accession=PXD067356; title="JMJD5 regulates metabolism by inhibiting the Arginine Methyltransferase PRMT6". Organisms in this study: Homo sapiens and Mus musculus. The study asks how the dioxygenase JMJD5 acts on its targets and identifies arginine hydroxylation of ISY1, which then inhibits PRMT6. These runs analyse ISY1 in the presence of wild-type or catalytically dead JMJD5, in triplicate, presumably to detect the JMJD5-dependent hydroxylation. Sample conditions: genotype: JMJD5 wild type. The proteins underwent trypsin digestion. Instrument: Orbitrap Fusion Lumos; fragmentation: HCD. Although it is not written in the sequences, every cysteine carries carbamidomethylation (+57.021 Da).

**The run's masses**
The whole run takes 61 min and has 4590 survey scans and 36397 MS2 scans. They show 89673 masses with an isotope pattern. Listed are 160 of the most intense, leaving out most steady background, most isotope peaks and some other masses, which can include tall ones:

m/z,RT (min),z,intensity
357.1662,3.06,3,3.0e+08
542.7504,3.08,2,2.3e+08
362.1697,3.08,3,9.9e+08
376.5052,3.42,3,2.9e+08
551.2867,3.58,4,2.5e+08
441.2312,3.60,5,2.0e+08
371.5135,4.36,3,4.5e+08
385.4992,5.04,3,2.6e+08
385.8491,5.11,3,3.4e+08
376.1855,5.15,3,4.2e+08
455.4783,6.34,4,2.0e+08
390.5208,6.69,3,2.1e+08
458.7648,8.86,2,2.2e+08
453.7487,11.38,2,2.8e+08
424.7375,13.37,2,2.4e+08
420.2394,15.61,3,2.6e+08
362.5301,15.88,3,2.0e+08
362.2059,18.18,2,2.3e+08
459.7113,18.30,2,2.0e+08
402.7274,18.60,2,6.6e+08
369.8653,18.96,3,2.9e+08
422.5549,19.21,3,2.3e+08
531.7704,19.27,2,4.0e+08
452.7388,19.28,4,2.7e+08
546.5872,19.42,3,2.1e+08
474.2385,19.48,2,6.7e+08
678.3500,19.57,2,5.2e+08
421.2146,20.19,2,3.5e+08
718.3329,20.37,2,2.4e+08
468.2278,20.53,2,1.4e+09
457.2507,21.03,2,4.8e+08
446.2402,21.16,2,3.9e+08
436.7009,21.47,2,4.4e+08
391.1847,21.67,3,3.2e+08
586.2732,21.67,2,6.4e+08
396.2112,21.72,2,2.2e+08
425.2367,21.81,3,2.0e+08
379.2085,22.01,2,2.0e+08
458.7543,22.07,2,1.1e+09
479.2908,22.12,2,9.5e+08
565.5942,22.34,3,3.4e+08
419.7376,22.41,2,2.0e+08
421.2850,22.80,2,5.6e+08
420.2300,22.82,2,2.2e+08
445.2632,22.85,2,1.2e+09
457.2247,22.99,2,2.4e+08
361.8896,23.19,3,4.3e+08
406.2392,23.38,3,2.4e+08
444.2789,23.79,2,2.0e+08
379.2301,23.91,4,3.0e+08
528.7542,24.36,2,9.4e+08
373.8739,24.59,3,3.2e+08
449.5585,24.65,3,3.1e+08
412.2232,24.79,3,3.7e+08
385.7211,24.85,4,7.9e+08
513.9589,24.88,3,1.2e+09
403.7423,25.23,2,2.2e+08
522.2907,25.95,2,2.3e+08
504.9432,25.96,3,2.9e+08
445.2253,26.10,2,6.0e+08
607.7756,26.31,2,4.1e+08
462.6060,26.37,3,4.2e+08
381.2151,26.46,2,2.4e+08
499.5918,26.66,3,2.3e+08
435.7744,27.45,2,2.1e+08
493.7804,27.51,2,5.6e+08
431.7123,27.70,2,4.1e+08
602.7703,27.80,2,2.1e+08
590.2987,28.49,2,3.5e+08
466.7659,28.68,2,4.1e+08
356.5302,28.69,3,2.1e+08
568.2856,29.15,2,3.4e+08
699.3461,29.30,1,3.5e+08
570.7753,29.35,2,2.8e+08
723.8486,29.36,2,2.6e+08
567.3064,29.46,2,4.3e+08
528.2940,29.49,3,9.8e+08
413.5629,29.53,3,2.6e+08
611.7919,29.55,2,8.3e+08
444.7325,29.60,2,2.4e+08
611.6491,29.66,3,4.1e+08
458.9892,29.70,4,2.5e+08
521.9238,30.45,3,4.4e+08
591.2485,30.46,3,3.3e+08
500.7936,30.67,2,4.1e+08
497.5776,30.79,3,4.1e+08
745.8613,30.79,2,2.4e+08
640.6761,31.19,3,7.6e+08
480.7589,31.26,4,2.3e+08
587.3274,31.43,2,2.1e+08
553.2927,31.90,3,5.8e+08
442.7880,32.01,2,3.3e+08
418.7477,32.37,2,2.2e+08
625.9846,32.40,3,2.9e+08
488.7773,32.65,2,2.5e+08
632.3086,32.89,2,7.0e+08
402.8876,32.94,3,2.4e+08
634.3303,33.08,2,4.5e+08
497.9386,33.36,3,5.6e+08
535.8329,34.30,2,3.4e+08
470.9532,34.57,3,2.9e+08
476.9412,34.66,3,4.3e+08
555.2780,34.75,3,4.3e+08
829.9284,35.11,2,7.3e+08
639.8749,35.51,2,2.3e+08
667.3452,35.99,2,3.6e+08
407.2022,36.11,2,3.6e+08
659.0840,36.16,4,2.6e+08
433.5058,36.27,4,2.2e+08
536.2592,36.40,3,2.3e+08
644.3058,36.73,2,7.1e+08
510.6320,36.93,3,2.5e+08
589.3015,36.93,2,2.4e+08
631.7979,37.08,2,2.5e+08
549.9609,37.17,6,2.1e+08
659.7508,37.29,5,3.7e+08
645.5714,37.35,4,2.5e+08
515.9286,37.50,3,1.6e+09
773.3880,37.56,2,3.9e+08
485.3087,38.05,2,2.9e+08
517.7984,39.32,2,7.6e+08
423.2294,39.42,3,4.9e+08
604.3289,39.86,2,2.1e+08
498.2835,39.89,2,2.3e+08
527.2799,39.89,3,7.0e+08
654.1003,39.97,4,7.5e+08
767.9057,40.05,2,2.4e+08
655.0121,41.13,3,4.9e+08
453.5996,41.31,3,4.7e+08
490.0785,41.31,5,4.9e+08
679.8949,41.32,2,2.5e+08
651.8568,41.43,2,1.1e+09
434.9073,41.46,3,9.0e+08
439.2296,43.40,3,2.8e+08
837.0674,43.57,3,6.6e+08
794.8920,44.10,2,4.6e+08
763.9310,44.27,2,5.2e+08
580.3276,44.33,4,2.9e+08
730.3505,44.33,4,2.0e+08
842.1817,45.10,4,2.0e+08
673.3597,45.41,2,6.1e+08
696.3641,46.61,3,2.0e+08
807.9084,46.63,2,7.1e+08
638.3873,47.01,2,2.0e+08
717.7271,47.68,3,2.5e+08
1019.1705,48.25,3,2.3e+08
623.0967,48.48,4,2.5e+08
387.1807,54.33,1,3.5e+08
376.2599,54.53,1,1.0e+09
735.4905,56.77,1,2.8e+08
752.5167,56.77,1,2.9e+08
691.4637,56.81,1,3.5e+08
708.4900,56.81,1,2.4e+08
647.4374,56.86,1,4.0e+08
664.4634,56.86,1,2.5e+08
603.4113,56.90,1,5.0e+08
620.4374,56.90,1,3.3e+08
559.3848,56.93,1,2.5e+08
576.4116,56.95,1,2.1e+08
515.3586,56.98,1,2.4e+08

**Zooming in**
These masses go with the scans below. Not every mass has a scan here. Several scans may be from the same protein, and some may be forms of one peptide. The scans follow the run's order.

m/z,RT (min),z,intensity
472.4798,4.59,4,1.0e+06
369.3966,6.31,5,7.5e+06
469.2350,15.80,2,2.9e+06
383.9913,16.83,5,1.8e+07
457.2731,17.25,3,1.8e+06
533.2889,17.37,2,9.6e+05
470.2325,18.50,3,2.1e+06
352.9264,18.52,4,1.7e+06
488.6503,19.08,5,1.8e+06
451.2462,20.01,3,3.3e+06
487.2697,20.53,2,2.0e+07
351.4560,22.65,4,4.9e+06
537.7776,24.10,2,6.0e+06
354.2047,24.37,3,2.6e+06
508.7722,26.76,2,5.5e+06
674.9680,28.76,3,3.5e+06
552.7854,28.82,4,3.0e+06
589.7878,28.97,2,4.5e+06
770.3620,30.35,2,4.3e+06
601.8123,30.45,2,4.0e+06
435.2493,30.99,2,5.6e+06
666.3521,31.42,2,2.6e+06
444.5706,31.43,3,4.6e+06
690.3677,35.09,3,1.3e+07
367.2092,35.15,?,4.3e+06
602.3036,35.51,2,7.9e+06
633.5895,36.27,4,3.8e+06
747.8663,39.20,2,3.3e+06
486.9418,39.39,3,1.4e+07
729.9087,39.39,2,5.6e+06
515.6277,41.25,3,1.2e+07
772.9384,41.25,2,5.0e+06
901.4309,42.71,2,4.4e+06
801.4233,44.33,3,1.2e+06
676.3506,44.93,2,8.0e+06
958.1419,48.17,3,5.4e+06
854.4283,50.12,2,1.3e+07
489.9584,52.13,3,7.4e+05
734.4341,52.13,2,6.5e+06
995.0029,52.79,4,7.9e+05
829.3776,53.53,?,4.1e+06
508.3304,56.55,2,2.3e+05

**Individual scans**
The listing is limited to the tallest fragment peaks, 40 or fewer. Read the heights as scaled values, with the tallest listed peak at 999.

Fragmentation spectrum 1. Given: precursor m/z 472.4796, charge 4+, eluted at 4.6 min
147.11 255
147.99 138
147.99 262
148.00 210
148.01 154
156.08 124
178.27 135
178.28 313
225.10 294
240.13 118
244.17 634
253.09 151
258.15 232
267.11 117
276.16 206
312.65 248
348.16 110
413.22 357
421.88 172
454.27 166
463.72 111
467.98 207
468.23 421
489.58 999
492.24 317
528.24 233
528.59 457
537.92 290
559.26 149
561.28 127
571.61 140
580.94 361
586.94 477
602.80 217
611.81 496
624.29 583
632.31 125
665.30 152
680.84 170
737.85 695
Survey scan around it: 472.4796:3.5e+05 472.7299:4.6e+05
Proposed sequence: SHRQDAARQATHDHEK [very high]
Protein: High mobility group protein 20A (HMG20A, Q9NP66)
Peak annotations: b13(2+) 737.85, b5 624.29, b11(2+) 611.81, p-17(4+) 468.23, b15(3+) 580.94, y3 413.22, b13(3+) 492.24, b2 225.10, b14(3+) 537.92, y1 147.11, b5(2+) 312.65, y4 528.24, y2-18 258.15, b11-18(2+) 602.80, p-18(4+) 467.98, y2 276.16, y11(3+) 421.88, y5 665.30, internal HD 253.09, b10(2+) 561.28, y11(2+) 632.31, internal HE 267.11, b6(2+) 348.16

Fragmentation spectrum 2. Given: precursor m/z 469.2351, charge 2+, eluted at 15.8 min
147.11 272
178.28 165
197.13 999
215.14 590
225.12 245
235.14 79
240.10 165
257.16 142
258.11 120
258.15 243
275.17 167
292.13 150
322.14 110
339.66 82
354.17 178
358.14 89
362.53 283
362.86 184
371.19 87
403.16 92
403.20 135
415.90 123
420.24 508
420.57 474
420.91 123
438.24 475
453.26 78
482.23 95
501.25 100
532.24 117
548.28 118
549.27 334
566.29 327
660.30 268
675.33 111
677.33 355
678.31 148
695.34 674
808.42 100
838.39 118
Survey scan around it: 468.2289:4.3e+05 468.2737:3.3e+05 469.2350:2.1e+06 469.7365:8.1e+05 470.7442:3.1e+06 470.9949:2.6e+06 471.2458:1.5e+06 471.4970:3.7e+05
Proposed sequence: ELEQYQK [very high]
Protein: High mobility group protein 20A (HMG20A, Q9NP66)
Peak annotations: y5 695.34, a2 215.14, y3 438.24, y5-18 677.33, y4-17 549.27, y4 566.29, y1 147.11, b2-18 225.12, y2-17 258.15, b3-18 354.17, y2 275.17, internal EQ-18 240.10, internal QY 292.13, y5-17 678.31, y2-18 257.16, internal EQ 258.11, y4-18 548.28, y6 808.42, b4-18 482.23, internal LEQ 371.19, y5-17(2+) 339.66

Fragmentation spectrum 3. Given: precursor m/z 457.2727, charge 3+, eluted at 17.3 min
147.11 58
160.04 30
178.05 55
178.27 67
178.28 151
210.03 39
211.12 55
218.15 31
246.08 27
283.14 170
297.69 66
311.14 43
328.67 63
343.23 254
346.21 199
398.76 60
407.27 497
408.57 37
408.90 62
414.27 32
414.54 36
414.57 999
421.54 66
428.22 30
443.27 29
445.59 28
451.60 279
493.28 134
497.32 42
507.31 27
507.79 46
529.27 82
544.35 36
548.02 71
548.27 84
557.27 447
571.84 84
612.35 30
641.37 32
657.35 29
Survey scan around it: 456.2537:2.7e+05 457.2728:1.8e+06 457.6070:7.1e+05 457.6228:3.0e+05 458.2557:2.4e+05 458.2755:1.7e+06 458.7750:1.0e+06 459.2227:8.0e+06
Proposed sequence: AREAELRQLRK [high]
Protein: High mobility group protein 20A (HMG20A, Q9NP66)
Peak annotations: y6(2+) 407.27, b5 557.27, p-17(3+) 451.60, y9(2+) 571.84, a5 529.27, y6-17(2+) 398.76, y1 147.11, b2-17 211.12, y4 544.35, y10-17(2+) 641.37, b4 428.22, b10(2+) 612.35, y8(2+) 507.31

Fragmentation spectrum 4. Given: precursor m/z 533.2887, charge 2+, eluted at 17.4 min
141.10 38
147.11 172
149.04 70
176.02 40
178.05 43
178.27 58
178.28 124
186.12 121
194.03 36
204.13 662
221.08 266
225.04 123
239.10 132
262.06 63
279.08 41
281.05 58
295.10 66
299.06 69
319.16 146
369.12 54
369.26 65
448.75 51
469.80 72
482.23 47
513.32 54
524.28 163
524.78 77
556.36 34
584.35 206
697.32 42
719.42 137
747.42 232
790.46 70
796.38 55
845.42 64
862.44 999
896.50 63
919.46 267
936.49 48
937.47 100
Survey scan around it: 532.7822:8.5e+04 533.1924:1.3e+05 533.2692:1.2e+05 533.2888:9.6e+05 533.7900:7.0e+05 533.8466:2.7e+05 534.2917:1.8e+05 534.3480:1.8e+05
Proposed sequence: RIVSGAYDGK [very high]
Protein: F-box/WD repeat-containing protein 1A (BTRC, Q9Y297) (or a close relative)
Peak annotations: b8 862.44, y2 204.13, b9 919.46, b7 747.42, b6 584.35, y1 147.11, p-18(2+) 524.28, y3 319.16, a7 719.42, y2-18 186.12, p-17(2+) 524.78, b3 369.26, b8-17 845.42, y8 796.38, b5 513.32, y4 482.23, y7 697.32, a6 556.36

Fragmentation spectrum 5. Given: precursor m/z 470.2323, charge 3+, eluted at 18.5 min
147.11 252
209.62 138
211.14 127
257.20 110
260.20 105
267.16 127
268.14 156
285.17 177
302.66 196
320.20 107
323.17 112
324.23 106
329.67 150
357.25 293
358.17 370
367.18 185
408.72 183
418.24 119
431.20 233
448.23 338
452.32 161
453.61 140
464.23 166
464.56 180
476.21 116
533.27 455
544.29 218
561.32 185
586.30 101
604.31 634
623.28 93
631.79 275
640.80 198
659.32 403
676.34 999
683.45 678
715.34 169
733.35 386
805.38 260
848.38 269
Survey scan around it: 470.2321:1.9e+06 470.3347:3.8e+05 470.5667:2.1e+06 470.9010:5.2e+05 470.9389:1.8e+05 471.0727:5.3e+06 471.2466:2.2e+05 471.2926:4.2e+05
Proposed sequence: QRYLDEADRDK [very high]
Protein: High mobility group protein 20A (HMG20A, Q9NP66)
Peak annotations: b5 676.34, y5 604.31, y4 533.27, b5-17 659.32, y6 733.35, y6-18(2+) 358.17, b3 448.23, b10(2+) 631.79, y7 848.38, b6 805.38, y1 147.11, b3-17 431.20, b4-17 544.29, y5(2+) 302.66, b4 561.32, y6(2+) 367.18, p-17(3+) 464.56, b2 285.17, y6-18 715.34, p-18(3+) 464.23, b2-17 268.14, b5-18(2+) 329.67, y3(2+) 209.62, y3 418.24, y5-18 586.30, b10-17(2+) 623.28

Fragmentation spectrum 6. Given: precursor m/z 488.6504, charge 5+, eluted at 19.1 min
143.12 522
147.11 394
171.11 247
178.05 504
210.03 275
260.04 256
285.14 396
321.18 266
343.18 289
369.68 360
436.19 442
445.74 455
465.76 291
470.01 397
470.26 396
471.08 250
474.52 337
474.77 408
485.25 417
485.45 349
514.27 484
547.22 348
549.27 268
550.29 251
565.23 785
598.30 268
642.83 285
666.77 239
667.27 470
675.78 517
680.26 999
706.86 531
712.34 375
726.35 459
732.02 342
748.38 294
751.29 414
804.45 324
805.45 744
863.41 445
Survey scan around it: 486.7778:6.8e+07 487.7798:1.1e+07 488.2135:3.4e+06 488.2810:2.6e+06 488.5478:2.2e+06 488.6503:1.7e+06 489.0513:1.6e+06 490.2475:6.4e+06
Proposed sequence: EGRAGFRPVEAGGQHGGRSGETVK [high]
Protein: Protein CASC3 (CASC3, O15234)
Peak annotations: b14(2+) 706.86, y10(2+) 514.27, y15-18(2+) 726.35, y9(2+) 445.74, p-17(5+) 485.25, y1 147.11, p-17(5+)+i 485.45, b22(3+) 732.02, y10(3+) 343.18, b13(2+) 642.83, y12-17(2+) 598.30, b10(2+) 550.29
Likely also present: IFHEANADECEK (3+), giving y3 436.19, y4 565.23, y5 680.26, b6 712.34, y6 751.29

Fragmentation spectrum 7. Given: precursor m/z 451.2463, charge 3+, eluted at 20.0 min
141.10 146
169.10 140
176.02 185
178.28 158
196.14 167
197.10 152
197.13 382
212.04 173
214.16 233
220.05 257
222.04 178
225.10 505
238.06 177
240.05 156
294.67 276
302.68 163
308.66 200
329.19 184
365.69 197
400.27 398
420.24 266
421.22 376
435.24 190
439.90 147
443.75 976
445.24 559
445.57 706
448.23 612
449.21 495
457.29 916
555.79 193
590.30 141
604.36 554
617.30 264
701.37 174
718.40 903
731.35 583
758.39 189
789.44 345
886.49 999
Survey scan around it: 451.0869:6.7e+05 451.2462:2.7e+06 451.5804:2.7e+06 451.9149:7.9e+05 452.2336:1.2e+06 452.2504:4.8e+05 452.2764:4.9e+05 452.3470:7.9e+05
Proposed sequence: QLSHPANFGPRK [very high]
Protein: Small ribosomal subunit protein mS25 (MRPS25, P82663)
Peak annotations: y8 886.49, y8(2+) 443.75, y4 457.29, y6 718.40, p-17(3+) 445.57, b7-17 731.35, p-18(3+) 445.24, y5 604.36, internal SH 225.10, b4-17 449.21, y3 400.27, y7 789.44, b6-17 617.30, a2 214.16, b6-18(2+) 308.66, b7-18(2+) 365.69, y10(2+) 555.79, y8-17(2+) 435.24, y6-17 701.37, y5(2+) 302.68, internal SH-28 197.10, internal PA-28 141.10, internal PA 169.10

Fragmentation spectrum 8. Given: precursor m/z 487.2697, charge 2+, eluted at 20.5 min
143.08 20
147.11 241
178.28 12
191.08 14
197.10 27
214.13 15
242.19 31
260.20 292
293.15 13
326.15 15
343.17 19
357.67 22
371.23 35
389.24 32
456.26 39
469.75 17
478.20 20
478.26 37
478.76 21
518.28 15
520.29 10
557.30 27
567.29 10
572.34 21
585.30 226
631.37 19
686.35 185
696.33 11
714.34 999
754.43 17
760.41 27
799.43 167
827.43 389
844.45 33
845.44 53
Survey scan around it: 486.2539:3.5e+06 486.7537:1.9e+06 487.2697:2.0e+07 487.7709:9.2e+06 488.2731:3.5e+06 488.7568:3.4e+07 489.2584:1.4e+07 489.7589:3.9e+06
Proposed sequence: GRELEELK [very high]
Protein: Rho GTPase-activating protein SYDE2 (SYDE2, Q5VT97)
Peak annotations: b6 714.34, b7 827.43, y2 260.20, y1 147.11, b5 585.30, a6 686.35, a7 799.43, b4 456.26, p-18(2+) 478.26, y3-18 371.23, y3 389.24, y2-18 242.19, y6 760.41, a5 557.30, b2-17 197.10, b6(2+) 357.67, p-17(2+) 478.76, y5 631.37, b3 343.17, b3-17 326.15, b2 214.13, y4 518.28, b5(2+) 293.15, b6-18 696.33, b5-18 567.29

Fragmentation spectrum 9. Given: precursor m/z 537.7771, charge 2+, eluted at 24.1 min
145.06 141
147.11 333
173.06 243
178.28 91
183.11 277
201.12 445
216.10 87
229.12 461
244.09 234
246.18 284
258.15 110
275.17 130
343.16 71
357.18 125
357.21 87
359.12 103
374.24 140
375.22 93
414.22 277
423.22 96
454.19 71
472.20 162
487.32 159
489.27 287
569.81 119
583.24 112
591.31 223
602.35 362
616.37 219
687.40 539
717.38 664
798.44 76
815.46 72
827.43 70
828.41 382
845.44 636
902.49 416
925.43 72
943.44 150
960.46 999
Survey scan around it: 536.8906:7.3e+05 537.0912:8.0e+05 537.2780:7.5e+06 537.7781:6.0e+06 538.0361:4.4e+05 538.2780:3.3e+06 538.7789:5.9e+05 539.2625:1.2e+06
Proposed sequence: [+43.0058]-ESQAELVQK [high]
Protein: Leucine zipper putative tumor suppressor 2 (LZTS2, Q9BRK4)
Peak annotations: y6 687.40, y8 902.49, y1 147.11, b1 173.06, y5 616.37, y4 487.32, a1 145.06, y3 374.24, y2 275.17, y2-17 258.15, y3-17 357.21, y7-17 798.44, y7 815.46

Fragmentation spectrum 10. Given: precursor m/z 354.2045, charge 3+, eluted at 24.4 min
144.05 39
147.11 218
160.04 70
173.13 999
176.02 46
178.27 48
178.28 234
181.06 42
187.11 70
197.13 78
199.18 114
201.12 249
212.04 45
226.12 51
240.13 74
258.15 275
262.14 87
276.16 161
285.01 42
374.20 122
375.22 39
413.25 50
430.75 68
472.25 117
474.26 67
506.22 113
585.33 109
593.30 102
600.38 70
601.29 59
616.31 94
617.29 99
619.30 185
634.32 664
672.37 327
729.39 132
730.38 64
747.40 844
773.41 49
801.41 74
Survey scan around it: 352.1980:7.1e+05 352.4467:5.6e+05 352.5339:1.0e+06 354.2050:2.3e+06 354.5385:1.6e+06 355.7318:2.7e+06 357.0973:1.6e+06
Proposed sequence: ISLISRDEK [very high]
Protein: PAN2-PAN3 deadenylation complex subunit PAN3 (PAN3, Q58A45)
Peak annotations: a2 173.13, y6 747.40, y5 634.32, y2-18 258.15, b2 201.12, y1 147.11, y2 276.16, y6-18 729.39, y6(2+) 374.20, internal ISRD 472.25, y5-17 617.29, y5-18 616.31, y7(2+) 430.75, y8(2+) 474.26, y6-17 730.38

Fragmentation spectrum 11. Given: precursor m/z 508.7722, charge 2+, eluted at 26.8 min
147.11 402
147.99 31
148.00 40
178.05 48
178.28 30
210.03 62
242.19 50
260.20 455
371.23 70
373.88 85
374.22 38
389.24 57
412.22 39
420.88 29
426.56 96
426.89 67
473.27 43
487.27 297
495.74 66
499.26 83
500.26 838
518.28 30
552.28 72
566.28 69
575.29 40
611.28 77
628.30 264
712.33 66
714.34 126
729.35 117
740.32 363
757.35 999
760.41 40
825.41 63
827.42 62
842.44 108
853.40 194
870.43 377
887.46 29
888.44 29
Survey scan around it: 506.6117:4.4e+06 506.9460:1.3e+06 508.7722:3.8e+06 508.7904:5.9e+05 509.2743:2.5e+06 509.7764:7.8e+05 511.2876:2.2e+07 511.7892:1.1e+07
Relative to scan 8, this peptide measures about 43.00 Da heavier. Recurring here: scan 8's y1, y2, y3, y4 and y6. Shifted by that mass: scan 8's b4 to 499.26, b5 to 628.30, b6 to 757.35, b7 to 870.43.
Proposed sequence: [+43.0058]-GRELEELK [moderate]
Protein: Rho GTPase-activating protein SYDE2 (SYDE2, Q5VT97), if the peptide is right
Peak annotations: b6 757.35, p-17(2+) 500.26, y2 260.20, y1 147.11, b7 870.43, b6-17 740.32, b5 628.30, b7-17 853.40, a6 729.35, a7 842.44, b4 499.26, b5-17 611.28, y3-18 371.23, y3 389.24, y2-18 242.19, y6 760.41, y4 518.28

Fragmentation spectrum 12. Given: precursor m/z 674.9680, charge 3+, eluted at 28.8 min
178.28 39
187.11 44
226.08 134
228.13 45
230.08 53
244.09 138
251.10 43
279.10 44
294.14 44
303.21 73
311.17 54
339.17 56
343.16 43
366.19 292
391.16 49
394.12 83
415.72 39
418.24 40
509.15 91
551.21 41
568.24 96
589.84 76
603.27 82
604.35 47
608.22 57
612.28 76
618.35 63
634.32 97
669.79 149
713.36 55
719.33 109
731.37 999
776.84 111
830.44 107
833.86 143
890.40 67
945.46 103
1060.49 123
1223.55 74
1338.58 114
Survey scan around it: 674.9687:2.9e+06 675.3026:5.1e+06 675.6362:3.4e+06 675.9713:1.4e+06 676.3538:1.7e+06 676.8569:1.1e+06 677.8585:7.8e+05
Proposed sequence: ENLNDVDYDDVPSEDRK [very high]
Protein: Rho GTPase-activating protein SYDE2 (SYDE2, Q5VT97)
Peak annotations: y6 731.37, y6(2+) 366.19, y11(2+) 669.79, y14(2+) 833.86, b2 244.09, b2-18 226.08, y9 1060.49, y11 1338.58, y13(2+) 776.84, y12(2+) 719.33, y7 830.44, y8 945.46, y5 634.32, b5-18 568.24, internal DYDD 509.15, internal DYD 394.12, y10-18(2+) 603.27, y10(2+) 612.28, y10 1223.55, y2 303.21, y15(2+) 890.40, b3-18 339.17, y6-18 713.36, internal ND 230.08, internal NL 228.13, internal DY 279.10, internal DY-28 251.10, internal LND 343.16, y3 418.24, y7(2+) 415.72

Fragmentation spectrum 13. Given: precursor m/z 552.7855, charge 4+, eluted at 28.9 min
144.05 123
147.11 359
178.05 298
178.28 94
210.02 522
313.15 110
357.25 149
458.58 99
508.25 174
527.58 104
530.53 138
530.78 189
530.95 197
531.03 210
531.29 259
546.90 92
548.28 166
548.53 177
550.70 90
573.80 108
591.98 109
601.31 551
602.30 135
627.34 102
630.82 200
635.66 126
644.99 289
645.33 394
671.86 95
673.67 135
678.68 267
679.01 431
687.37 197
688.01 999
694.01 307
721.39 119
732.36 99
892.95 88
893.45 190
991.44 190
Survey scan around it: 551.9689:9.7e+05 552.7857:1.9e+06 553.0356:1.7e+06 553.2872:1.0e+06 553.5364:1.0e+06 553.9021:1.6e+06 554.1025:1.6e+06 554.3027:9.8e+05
Proposed sequence: ATQRQERFADRSLLEMEK [low]
Protein: Protein phosphatase 1 regulatory subunit 12A (PPP1R12A, O14974), if the peptide is right
Peak annotations: b17(3+) 688.01, b15(3+) 601.31, b16(3+)+i 645.33, y1 147.11, b16(3+) 644.99, p-17(4+) 548.53, p-18(4+) 548.28, b10(2+) 602.30, b15-17(2+) 892.95

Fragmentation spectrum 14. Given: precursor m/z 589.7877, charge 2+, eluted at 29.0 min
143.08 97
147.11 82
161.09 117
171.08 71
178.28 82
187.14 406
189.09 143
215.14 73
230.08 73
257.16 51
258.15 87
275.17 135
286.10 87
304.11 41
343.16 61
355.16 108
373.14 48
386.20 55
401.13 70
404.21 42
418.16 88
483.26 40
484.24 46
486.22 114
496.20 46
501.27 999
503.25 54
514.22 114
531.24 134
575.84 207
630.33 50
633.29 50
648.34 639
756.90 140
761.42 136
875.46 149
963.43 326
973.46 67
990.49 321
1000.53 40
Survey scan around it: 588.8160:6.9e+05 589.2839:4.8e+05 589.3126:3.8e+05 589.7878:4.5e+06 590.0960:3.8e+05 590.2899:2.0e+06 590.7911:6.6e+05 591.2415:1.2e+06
Proposed sequence: STDNLFPEQK [very high]
Protein: Rho GTPase-activating protein SYDE2 (SYDE2, Q5VT97)
Peak annotations: y4 501.27, y5 648.34, y8 990.49, y7 875.46, b2 189.09, y6 761.42, y2 275.17, b5 531.24, a2 161.09, b5-17 514.22, internal PEQ 355.16, b4 418.16, b3-18 286.10, y2-17 258.15, y1 147.11, internal DN 230.08, b2-18 171.08, b4-17 401.13, y8-17 973.46, internal DNL 343.16, y3-18 386.20, a5 503.25, y2-18 257.16, y5-18 630.33, y4-17 484.24, y3 404.21, b3 304.11, y4-18 483.26

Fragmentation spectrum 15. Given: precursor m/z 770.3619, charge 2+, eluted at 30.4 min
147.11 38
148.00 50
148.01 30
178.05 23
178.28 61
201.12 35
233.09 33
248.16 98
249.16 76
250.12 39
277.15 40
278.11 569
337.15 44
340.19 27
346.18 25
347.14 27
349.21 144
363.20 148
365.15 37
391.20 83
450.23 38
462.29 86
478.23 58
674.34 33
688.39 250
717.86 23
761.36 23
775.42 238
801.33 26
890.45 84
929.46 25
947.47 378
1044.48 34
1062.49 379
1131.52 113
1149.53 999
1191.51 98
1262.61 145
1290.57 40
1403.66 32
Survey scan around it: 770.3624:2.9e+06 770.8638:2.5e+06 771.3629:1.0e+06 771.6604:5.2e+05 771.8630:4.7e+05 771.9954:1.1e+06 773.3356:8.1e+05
Proposed sequence: GGYLSDGDSPELTTK [very high]
Protein: Rho GTPase-activating protein SYDE2 (SYDE2, Q5VT97)
Peak annotations: y11 1149.53, b3 278.11, y10 1062.49, y9 947.47, y6 688.39, y7 775.42, a4 363.20, y12 1262.61, y3 349.21, y11-18 1131.52, y2 248.16, b12 1191.51, y4 462.29, y8 890.45, b4 391.20, internal YL-28 249.16, b5 478.23, internal YL 277.15, a3 250.12, y1 147.11, a5 450.23, internal LS 201.12, y10-18 1044.48, internal PEL 340.19, y9-18 929.46, p-18(2+) 761.36

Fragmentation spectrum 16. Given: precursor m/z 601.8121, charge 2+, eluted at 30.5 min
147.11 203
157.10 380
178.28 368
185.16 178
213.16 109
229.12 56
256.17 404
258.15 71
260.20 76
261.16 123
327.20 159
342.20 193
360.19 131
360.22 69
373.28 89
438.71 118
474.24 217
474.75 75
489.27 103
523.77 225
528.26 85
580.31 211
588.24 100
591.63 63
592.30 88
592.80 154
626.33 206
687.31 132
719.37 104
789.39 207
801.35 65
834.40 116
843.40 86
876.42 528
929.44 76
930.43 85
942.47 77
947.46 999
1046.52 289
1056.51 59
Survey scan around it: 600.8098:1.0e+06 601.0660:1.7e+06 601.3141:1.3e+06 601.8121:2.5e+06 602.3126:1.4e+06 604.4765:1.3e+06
Proposed sequence: [+43.0058]-LVASYHEVNK [high]
Protein: Rho GTPase-activating protein SYDE2 (SYDE2, Q5VT97)
Peak annotations: y8 947.46, y7 876.42, b2 256.17, b1 157.10, y9 1046.52, y9(2+) 523.77, y8(2+) 474.24, y6 789.39, y5 626.33, y1 147.11, b3 327.20, p-18(2+) 592.80, y2 261.16, y7(2+) 438.71, y4 489.27, b7 843.40, y8-17 930.43, b8 942.47, y8-18 929.44, internal VAS 258.15, y3 360.22, b9 1056.51, internal EV 229.12

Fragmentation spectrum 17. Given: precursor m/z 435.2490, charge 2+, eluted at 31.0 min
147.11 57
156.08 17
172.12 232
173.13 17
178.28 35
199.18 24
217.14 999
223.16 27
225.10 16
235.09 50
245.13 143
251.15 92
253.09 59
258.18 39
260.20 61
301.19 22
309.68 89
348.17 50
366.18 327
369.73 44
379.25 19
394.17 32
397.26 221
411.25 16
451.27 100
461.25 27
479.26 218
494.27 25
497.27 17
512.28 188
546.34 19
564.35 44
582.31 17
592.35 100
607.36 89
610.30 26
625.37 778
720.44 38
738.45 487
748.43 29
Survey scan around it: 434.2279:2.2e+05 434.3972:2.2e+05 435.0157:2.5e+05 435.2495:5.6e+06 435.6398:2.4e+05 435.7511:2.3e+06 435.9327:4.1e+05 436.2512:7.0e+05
Proposed sequence: MLLDHLK [very high]
Protein: Rho GTPase-activating protein SYDE2 (SYDE2, Q5VT97)
Peak annotations: a2 217.14, y5 625.37, y6 738.45, internal LDH 366.18, y3 397.26, internal LLDH 479.26, y4 512.28, b2 245.13, internal HL 251.15, y5-18 607.36, y2 260.20, internal DH 253.09, y1 147.11, y6(2+) 369.73, y6-18 720.44, internal HL-28 223.16, b5 610.30, y4-18 494.27, y3-18 379.25, a5 582.31, internal DH-28 225.10

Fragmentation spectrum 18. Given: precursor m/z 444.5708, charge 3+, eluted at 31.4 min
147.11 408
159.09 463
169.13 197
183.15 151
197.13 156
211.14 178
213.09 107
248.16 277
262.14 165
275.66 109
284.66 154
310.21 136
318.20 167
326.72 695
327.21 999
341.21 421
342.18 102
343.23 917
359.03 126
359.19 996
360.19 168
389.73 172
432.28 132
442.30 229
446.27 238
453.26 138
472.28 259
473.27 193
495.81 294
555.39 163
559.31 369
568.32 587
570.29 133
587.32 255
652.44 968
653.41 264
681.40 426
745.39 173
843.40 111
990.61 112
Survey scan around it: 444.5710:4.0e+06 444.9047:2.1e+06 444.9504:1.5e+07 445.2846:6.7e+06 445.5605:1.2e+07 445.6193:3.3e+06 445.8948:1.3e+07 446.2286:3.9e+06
Proposed sequence: KGSSINWSLPDK [very high]
Protein: Rho GTPase-activating protein SYDE2 (SYDE2, Q5VT97)
Peak annotations: y3 359.19, imm(W) 159.09, y1 147.11, y5 559.31, y4 472.28, b6 587.32, b5 473.27, y6 745.39, b4 360.19, y2 262.14, b6-17 570.29, b8-17 843.40, b4-18 342.18
Likely also present: RKGPELPLVPVK (3+), giving y3 343.23, y4 442.30, y5 555.39, b5 568.32, y6 652.44, b6 681.40, b9 990.61

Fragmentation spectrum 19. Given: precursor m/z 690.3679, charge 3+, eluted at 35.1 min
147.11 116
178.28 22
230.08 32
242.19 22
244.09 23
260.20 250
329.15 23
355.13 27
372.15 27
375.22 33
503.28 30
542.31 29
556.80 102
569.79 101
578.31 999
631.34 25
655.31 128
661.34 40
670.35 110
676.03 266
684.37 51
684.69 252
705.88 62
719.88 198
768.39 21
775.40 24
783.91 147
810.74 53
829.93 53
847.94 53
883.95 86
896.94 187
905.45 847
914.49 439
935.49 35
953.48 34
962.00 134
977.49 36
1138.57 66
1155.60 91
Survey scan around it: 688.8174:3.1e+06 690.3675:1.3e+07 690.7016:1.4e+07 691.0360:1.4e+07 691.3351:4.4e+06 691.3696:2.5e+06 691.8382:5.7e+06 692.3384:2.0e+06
Proposed sequence: [+43.0058]-RLIGRTWNDPSVQQDIK [moderate]
Protein: Endoplasmic reticulum chaperone BiP (HSPA5, P11021), if the peptide is right
Peak annotations: b9(2+) 578.31, b15(2+) 905.45, y8 914.49, p-17(3+) 684.69, y2 260.20, b12(2+) 719.88, b15-17(2+) 896.94, b13(2+) 783.91, b16(2+) 962.00, internal PSVQQD 655.31, y1 147.11, b11(2+) 670.35, b9-17(2+) 569.79, b9 1155.60, b9-17 1138.57, b14(2+) 847.94, p-18(3+) 684.37, b11-18(2+) 661.34, y16(2+) 935.49, b16-17(2+) 953.48, y3 375.22, internal ND 230.08, y4 503.28, internal QQD 372.15, y5 631.34, b13-17(2+) 775.40, internal QD 244.09, y2-18 242.19

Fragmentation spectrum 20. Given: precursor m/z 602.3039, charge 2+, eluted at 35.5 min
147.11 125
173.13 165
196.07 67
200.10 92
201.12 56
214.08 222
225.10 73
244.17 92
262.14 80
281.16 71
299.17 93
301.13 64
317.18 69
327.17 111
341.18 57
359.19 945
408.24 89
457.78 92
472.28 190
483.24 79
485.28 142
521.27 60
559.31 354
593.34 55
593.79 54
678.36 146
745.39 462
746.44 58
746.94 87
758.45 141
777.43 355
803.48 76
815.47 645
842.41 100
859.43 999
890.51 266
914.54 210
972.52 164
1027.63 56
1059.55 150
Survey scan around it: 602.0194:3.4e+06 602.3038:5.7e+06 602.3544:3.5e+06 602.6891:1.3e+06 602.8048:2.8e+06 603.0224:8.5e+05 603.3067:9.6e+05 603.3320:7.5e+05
Compared with scan 18, this peptide measures about 128.10 Da lighter. Recurring here: that scan's y1, y2, y3, y4, y5 and y6.
Proposed sequence: GSSINWSLPDK [very high]
Protein: Rho GTPase-activating protein SYDE2 (SYDE2, Q5VT97)
Peak annotations: y7 859.43, y3 359.19, y6 745.39, y5 559.31, b3-18 214.08, y4 472.28, internal SI-28 173.13, y8 972.52, y9 1059.55, y1 147.11, b4-18 327.17, y7-17 842.41, y2 262.14, internal NW 301.13, y9-18(2+) 521.27, y3-18 341.18, internal SI 201.12, p-17(2+) 593.79
Likely also present: AQIHDLVLVGGSTRIPK (3+), giving b2 200.10, y2 244.17, b6 678.36, y7 758.45, b7 777.43, y8 815.47, b8 890.51, y9 914.54, y10 1027.63

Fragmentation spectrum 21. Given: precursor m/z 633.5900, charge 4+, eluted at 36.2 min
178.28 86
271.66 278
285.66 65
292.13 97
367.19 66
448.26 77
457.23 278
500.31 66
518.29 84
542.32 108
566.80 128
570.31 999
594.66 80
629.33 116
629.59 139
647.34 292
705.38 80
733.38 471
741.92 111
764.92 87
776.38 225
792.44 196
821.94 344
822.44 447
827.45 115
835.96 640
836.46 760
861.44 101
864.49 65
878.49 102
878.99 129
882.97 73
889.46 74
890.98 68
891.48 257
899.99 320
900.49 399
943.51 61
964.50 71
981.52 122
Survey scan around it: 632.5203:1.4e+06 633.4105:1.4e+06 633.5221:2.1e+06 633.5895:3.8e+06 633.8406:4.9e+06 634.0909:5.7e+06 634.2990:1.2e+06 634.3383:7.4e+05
Proposed sequence: RNWLYQSTLRPLNLEEENKK [very high]
Protein: Rho GTPase-activating protein SYDE2 (SYDE2, Q5VT97)
Peak annotations: b4 570.31, y14(2+)+i 836.46, y14(2+) 835.96, b5 733.38, b13(2+)+i 822.44, y15(2+)+i 900.49, b13(2+) 821.94, y15(2+) 899.99, y5 647.34, b3 457.23, y15-17(2+) 891.48, y6 776.38, y13(2+) 792.44, p-17(4+)+i 629.59, b14(2+)+i 878.99, y16(2+) 981.52, p-17(4+) 629.33, y14-17(2+) 827.45, y12(2+) 741.92, a4 542.32, b14(2+) 878.49, b6 861.44, internal YQ 292.13, b12(2+) 764.92, y4 518.29, a5 705.38, y7 889.46, y15-18(2+) 890.98, b5(2+) 367.19, b4(2+) 285.66

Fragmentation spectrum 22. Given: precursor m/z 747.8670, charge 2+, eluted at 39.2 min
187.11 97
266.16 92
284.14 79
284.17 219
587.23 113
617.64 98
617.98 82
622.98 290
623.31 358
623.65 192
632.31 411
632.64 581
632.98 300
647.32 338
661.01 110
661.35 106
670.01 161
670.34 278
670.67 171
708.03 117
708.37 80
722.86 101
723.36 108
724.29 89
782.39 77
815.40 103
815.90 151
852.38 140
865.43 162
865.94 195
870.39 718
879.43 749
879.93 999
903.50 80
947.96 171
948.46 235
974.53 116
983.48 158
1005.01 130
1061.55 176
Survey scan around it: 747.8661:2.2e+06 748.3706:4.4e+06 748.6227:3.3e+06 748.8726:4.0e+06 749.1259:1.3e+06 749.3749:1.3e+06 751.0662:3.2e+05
Proposed sequence: DVFCAIQVDSVNK [low]
Protein: Rho GTPase-activating protein SYDE2 (SYDE2, Q5VT97), if the peptide is right
Peak annotations: y11-17(2+) 632.31, y6 661.35, a2 187.11

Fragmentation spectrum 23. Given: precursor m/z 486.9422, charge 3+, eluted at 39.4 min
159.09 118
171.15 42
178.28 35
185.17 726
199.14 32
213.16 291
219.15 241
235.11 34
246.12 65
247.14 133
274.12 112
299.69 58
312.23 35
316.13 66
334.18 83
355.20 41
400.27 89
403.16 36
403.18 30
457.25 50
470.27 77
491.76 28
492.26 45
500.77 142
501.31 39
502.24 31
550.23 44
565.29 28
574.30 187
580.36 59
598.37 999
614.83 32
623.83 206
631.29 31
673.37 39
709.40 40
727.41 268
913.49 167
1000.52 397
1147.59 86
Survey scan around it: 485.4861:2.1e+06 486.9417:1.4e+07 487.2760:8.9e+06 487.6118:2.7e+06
Proposed sequence: LVVFSWEPTPRK [very high]
Protein: Rho GTPase-activating protein SYDE2 (SYDE2, Q5VT97)
Peak annotations: y5 598.37, a2 185.17, y8 1000.52, b2 213.16, y6 727.41, internal VF-28 219.15, y10(2+) 623.83, y9(2+) 574.30, y7 913.49, y8(2+) 500.77, internal VF 247.14, imm(W) 159.09, internal SW 274.12, y3 400.27, y9 1147.59, internal VFS 334.18, internal WE 316.13, internal SW-28 246.12, y5-18 580.36, y5(2+) 299.69, y7(2+) 457.25, internal FSWE 550.23, internal VV-28 171.15, y6-18(2+) 355.20, y6-18 709.40, y4 501.31, y11(2+) 673.37, internal SWE 403.16, b3 312.23, internal FS 235.11, y10-18(2+) 614.83, internal VV 199.14, y9-18(2+) 565.29, y8-18(2+) 491.76

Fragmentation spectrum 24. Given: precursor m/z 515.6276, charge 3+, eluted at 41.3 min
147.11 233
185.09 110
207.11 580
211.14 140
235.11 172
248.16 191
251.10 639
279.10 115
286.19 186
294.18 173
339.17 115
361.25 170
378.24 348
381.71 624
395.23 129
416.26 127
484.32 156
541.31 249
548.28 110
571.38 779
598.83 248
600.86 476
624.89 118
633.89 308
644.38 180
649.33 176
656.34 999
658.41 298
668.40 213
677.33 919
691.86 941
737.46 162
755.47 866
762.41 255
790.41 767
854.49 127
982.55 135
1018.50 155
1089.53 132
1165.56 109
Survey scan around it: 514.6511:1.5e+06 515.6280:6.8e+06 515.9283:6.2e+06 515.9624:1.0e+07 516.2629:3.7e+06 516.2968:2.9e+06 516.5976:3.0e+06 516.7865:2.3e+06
Proposed sequence: DYLRELPSPLITK [very high]
Protein: Rho GTPase-activating protein SYDE2 (SYDE2, Q5VT97)
Peak annotations: b5 677.33, y7 755.47, y5 571.38, b6 790.41, a2 251.10, y7(2+) 378.24, y11(2+) 633.89, y6 658.41, a6 762.41, y1 147.11, y2 248.16, y5(2+) 286.19, a5 649.33, y3 361.25, y7-18 737.46, internal LP 211.14, internal LPSP 395.23, y11-18(2+) 624.89, b2 279.10, b5(2+) 339.17, b4 548.28, internal PS 185.09

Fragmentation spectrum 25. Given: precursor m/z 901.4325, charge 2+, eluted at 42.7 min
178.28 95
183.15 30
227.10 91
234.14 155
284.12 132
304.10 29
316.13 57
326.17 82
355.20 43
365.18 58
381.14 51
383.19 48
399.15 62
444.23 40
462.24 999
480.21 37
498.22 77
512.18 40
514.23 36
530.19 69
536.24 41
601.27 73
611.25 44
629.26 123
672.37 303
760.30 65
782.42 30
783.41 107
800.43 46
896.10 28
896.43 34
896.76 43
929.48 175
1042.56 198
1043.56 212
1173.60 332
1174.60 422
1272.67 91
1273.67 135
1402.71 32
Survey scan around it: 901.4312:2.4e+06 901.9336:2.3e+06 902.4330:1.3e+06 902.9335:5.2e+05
Proposed sequence: MDGPEVMIEQPIPMSK [very high]
Protein: Rho GTPase-activating protein SYDE2 (SYDE2, Q5VT97)
Peak annotations: y4 462.24, y10+i 1174.60, y10 1173.60, y6 672.37, y9+i 1043.56, y9 1042.56, y8 929.48, y2 234.14, y11+i 1273.67, internal GPE 284.12, b6 629.26, y7-17 783.41, internal PE 227.10, y11 1272.67, internal PEV 326.17, a6 601.27, b5 530.19, b7 760.30, internal DGPE 399.15, y3 365.18, internal PMS 316.13, internal GPEV 383.19, y7 800.43, b6-18 611.25, b5-18 512.18, y4-18 444.23, y7-18 782.42, b3 304.10

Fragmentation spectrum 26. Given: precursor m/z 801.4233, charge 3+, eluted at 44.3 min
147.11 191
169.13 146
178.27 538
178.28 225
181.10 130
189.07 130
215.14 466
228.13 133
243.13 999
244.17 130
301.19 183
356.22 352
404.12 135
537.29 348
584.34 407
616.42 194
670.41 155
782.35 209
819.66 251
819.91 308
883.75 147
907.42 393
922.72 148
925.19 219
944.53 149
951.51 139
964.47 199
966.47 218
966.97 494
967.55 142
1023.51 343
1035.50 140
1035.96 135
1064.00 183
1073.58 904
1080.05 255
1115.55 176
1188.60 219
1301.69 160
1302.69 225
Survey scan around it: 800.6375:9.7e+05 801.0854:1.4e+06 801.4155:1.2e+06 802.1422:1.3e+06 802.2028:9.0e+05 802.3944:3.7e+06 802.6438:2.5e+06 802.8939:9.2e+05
Proposed sequence: unknown

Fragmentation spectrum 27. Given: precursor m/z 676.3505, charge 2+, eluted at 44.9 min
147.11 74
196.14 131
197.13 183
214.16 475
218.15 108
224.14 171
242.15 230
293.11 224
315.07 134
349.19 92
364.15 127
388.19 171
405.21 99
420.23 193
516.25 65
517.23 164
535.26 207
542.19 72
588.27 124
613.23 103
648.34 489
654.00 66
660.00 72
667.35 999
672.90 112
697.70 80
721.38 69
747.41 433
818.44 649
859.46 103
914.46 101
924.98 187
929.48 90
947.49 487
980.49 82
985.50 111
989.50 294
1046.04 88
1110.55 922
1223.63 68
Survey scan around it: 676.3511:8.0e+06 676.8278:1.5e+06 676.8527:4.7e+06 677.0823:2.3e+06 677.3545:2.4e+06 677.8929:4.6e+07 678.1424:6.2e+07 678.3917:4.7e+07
Proposed sequence: QLYEAVLDAMAK [very high]
Protein: Rho GTPase-activating protein SYDE2 (SYDE2, Q5VT97)
Peak annotations: p-18(2+) 667.35, y10 1110.55, y8 818.44, y6 648.34, y9 947.49, a2 214.16, y7 747.41, b2 242.15, internal YE 293.11, y5 535.26, y4 420.23, b3-17 388.19, b2-18 224.14, b4-17 517.23, internal YEA 364.15, b5-17 588.27, b9-18 985.50, y2 218.15, b8-18 914.46, b3 405.21, y3 349.19, y9-18 929.48, y1 147.11, y11 1223.63, b4-18 516.25

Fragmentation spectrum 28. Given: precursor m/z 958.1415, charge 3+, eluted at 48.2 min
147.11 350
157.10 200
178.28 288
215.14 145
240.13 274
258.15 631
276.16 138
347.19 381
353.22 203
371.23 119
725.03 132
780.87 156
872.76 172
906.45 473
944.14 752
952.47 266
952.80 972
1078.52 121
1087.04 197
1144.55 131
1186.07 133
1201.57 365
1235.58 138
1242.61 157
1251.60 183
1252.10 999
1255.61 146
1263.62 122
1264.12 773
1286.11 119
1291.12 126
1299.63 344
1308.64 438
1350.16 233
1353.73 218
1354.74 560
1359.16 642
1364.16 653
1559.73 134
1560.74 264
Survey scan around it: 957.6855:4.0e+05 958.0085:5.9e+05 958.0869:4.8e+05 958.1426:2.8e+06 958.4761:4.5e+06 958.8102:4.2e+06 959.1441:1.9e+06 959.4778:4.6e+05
Proposed sequence: [+43.0058]-ITITNDQNRLTPEEIERMVNDAEK [low]
Protein: Endoplasmic reticulum chaperone BiP (HSPA5, P11021), if the peptide is right
Peak annotations: b2 258.15, y3 347.19, y1 147.11, y22-17(2+) 1299.63, b2-18 240.13, p-17(3+) 952.47, y23-17(2+) 1350.16, b3-18 353.22, b1 157.10, y21(2+) 1251.60, y2 276.16, y13 1559.73, b21(2+) 1263.62, b3 371.23

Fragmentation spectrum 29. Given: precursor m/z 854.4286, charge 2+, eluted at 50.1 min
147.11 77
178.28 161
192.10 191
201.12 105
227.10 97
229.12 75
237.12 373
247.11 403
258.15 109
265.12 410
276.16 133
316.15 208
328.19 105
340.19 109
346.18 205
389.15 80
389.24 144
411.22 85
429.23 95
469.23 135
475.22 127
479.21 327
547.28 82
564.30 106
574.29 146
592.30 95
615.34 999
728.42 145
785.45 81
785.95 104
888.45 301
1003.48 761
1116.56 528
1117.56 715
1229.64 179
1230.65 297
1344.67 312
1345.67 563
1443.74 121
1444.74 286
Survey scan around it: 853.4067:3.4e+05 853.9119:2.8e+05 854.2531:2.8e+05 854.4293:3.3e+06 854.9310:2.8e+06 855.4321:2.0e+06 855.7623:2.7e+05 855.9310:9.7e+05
Proposed sequence: YTVDLLDCLPEIEK [very high]
Protein: Rho GTPase-activating protein SYDE2 (SYDE2, Q5VT97)
Peak annotations: y5 615.34, y8 1003.48, y9+i 1117.56, y9 1116.56, b2 265.12, b2-18 247.11, a2 237.12, b4 479.21, y11 1344.67, y7 888.45, internal TVD 316.15, b3-18 346.18, y10 1229.64, b5-18 574.29, y6 728.42, y3 389.24, internal PEIE 469.23, y2 276.16, y12 1443.74, y2-18 258.15, internal LPE 340.19, a5 564.30, internal VDL 328.19, internal TV 201.12, internal PE 227.10, b5 592.30, internal TVDL 429.23, internal LDC 389.15, y1 147.11, internal DL 229.12

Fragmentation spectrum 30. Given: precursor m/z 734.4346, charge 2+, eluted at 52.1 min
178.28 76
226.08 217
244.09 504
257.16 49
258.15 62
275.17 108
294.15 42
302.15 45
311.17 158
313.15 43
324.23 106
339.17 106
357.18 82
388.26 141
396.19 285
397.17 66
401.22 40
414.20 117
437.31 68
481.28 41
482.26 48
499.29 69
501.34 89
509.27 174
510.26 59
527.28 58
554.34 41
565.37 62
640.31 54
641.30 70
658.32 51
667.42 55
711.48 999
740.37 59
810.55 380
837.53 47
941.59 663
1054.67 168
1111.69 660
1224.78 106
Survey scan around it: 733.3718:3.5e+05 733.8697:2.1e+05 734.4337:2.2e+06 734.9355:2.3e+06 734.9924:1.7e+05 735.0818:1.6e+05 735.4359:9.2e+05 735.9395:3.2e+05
Proposed sequence: ENIGLMVPLLIQK [very high]
Protein: Rho GTPase-activating protein SYDE2 (SYDE2, Q5VT97)
Peak annotations: y6 711.48, y8 941.59, y10 1111.69, b2 244.09, y7 810.55, b4-18 396.19, b2-18 226.08, b5-18 509.27, y9 1054.67, y3 388.26, b4 414.20, y2 275.17, y11 1224.78, internal PLL 324.23, b3-18 339.17, y4 501.34, b3 357.18, b6-17 641.30, a5 499.29, internal PLLI 437.31, b4-17 397.17, y2-17 258.15, internal PLLIQ 565.37, b7-17 740.37, b5-17 510.26, b5 527.28, b6-18 640.31, b6 658.32, y2-18 257.16, internal GLM 302.15, internal GLMV 401.22

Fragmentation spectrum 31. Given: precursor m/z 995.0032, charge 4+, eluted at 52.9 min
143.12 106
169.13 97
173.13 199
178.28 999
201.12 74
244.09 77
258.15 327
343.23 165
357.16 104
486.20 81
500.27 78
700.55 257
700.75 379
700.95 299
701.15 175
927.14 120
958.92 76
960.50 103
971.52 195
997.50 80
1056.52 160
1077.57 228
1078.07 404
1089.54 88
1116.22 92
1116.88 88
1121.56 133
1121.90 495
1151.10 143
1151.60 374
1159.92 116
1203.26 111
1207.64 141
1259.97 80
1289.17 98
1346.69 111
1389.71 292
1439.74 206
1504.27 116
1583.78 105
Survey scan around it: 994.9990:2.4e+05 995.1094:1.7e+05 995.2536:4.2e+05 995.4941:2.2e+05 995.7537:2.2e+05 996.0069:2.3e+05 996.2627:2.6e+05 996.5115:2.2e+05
Proposed sequence: SLGIENPVCEVSNYLFPDCRVISGHQEALRFLQK as its M+1 isotope [high]
Protein: Malonyl-CoA-acyl carrier protein transacylase, mitochondrial (MCAT, Q8IVS2)
Peak annotations: y28(3+)+i 1121.90, y18(2+)+i 1078.07, y19(2+)+i 1151.60, b3 258.15, y23(2+) 1389.71, y18(2+) 1077.57, a2 173.13, y16(2+) 971.52, y19(2+) 1151.10, y20(2+) 1207.64, y28(3+) 1121.56, y26(2+) 1583.78, internal PVC 357.16, y21(2+) 1289.17, internal PVCE 486.20, b5 500.27, b2 201.12

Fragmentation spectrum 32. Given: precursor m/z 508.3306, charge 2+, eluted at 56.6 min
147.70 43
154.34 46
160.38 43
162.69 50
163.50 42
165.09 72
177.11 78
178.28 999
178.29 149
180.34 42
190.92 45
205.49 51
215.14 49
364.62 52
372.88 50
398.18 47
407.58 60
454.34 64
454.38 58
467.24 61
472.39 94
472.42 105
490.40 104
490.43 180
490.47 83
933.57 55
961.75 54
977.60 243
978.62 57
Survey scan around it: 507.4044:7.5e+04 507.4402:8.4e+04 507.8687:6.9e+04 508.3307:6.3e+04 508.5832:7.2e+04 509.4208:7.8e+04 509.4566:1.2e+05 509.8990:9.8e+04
Proposed sequence: unidentified

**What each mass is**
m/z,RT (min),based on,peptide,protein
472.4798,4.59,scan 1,SHRQDAARQATHDHEK,HMG20A
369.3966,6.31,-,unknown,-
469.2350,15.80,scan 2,ELEQYQK,HMG20A
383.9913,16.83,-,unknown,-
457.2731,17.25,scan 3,AREAELRQLRK,HMG20A
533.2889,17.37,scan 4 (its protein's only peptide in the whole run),RIVSGAYDGK,BTRC (or a close relative) (rests on one peptide)
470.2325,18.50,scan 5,QRYLDEADRDK,HMG20A
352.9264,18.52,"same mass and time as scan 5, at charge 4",QRYLDEADRDK,HMG20A
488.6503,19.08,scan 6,EGRAGFRPVEAGGQHGGRSGETVK,CASC3
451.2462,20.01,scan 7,QLSHPANFGPRK,MRPS25
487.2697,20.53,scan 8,GRELEELK,SYDE2
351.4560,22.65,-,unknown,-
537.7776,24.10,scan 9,[+43.0058]-ESQAELVQK,LZTS2
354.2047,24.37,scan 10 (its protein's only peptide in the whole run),ISLISRDEK,PAN3 (rests on one peptide)
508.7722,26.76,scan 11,[+43.0058]-GRELEELK (uncertain),"SYDE2, if the peptide is right"
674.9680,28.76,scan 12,ENLNDVDYDDVPSEDRK,SYDE2
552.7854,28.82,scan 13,ATQRQERFADRSLLEMEK (uncertain),"PPP1R12A, if the peptide is right"
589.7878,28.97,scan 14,STDNLFPEQK,SYDE2
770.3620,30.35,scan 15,GGYLSDGDSPELTTK,SYDE2
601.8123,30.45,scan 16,[+43.0058]-LVASYHEVNK,SYDE2
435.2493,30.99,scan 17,MLLDHLK,SYDE2
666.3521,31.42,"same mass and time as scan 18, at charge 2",KGSSINWSLPDK,SYDE2
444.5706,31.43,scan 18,KGSSINWSLPDK,SYDE2
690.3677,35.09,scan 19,[+43.0058]-RLIGRTWNDPSVQQDIK (uncertain),"HSPA5, if the peptide is right"
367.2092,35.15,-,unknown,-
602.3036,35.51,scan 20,GSSINWSLPDK,SYDE2
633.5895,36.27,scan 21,RNWLYQSTLRPLNLEEENKK,SYDE2
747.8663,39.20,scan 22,DVFCAIQVDSVNK (uncertain),"SYDE2, if the peptide is right"
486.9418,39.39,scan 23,LVVFSWEPTPRK,SYDE2
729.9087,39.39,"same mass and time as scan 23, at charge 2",LVVFSWEPTPRK,SYDE2
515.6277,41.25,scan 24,DYLRELPSPLITK,SYDE2
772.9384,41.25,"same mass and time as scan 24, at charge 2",DYLRELPSPLITK,SYDE2
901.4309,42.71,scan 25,MDGPEVMIEQPIPMSK,SYDE2
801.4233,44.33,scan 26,unknown,-
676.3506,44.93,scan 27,QLYEAVLDAMAK,SYDE2
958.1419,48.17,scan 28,[+43.0058]-ITITNDQNRLTPEEIERMVNDAEK (only a guess),"HSPA5, if the peptide is right"
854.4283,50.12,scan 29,YTVDLLDCLPEIEK,SYDE2
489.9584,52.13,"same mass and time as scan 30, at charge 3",ENIGLMVPLLIQK,SYDE2
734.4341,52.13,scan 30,ENIGLMVPLLIQK,SYDE2
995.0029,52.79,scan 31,SLGIENPVCEVSNYLFPDCRVISGHQEALRFLQK as its M+1 isotope,MCAT
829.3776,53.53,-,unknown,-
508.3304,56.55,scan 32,unknown,-

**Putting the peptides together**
- Scans 1, 2, 3 and 5: 4 peptides of High mobility group protein 20A (HMG20A, Q9NP66). These scans cover residues 150-160, 166-172, 191-206 and 231-241 of its 347 residues.
- Scans 8, 12, 14, 15, 16, 17, 18, 20, 21, 23, 24, 25, 27, 29 and 30: 15 peptides of Rho GTPase-activating protein SYDE2 (SYDE2, Q5VT97). These scans cover residues 261-268, 288-307, 508-519, 618-632, 744-755, 825-837, 895-919, 938-951, 956-972, 1037-1046, 1105-1121 and 1129-1144 of its 1194 residues. Scans 11 and 22 may belong here too.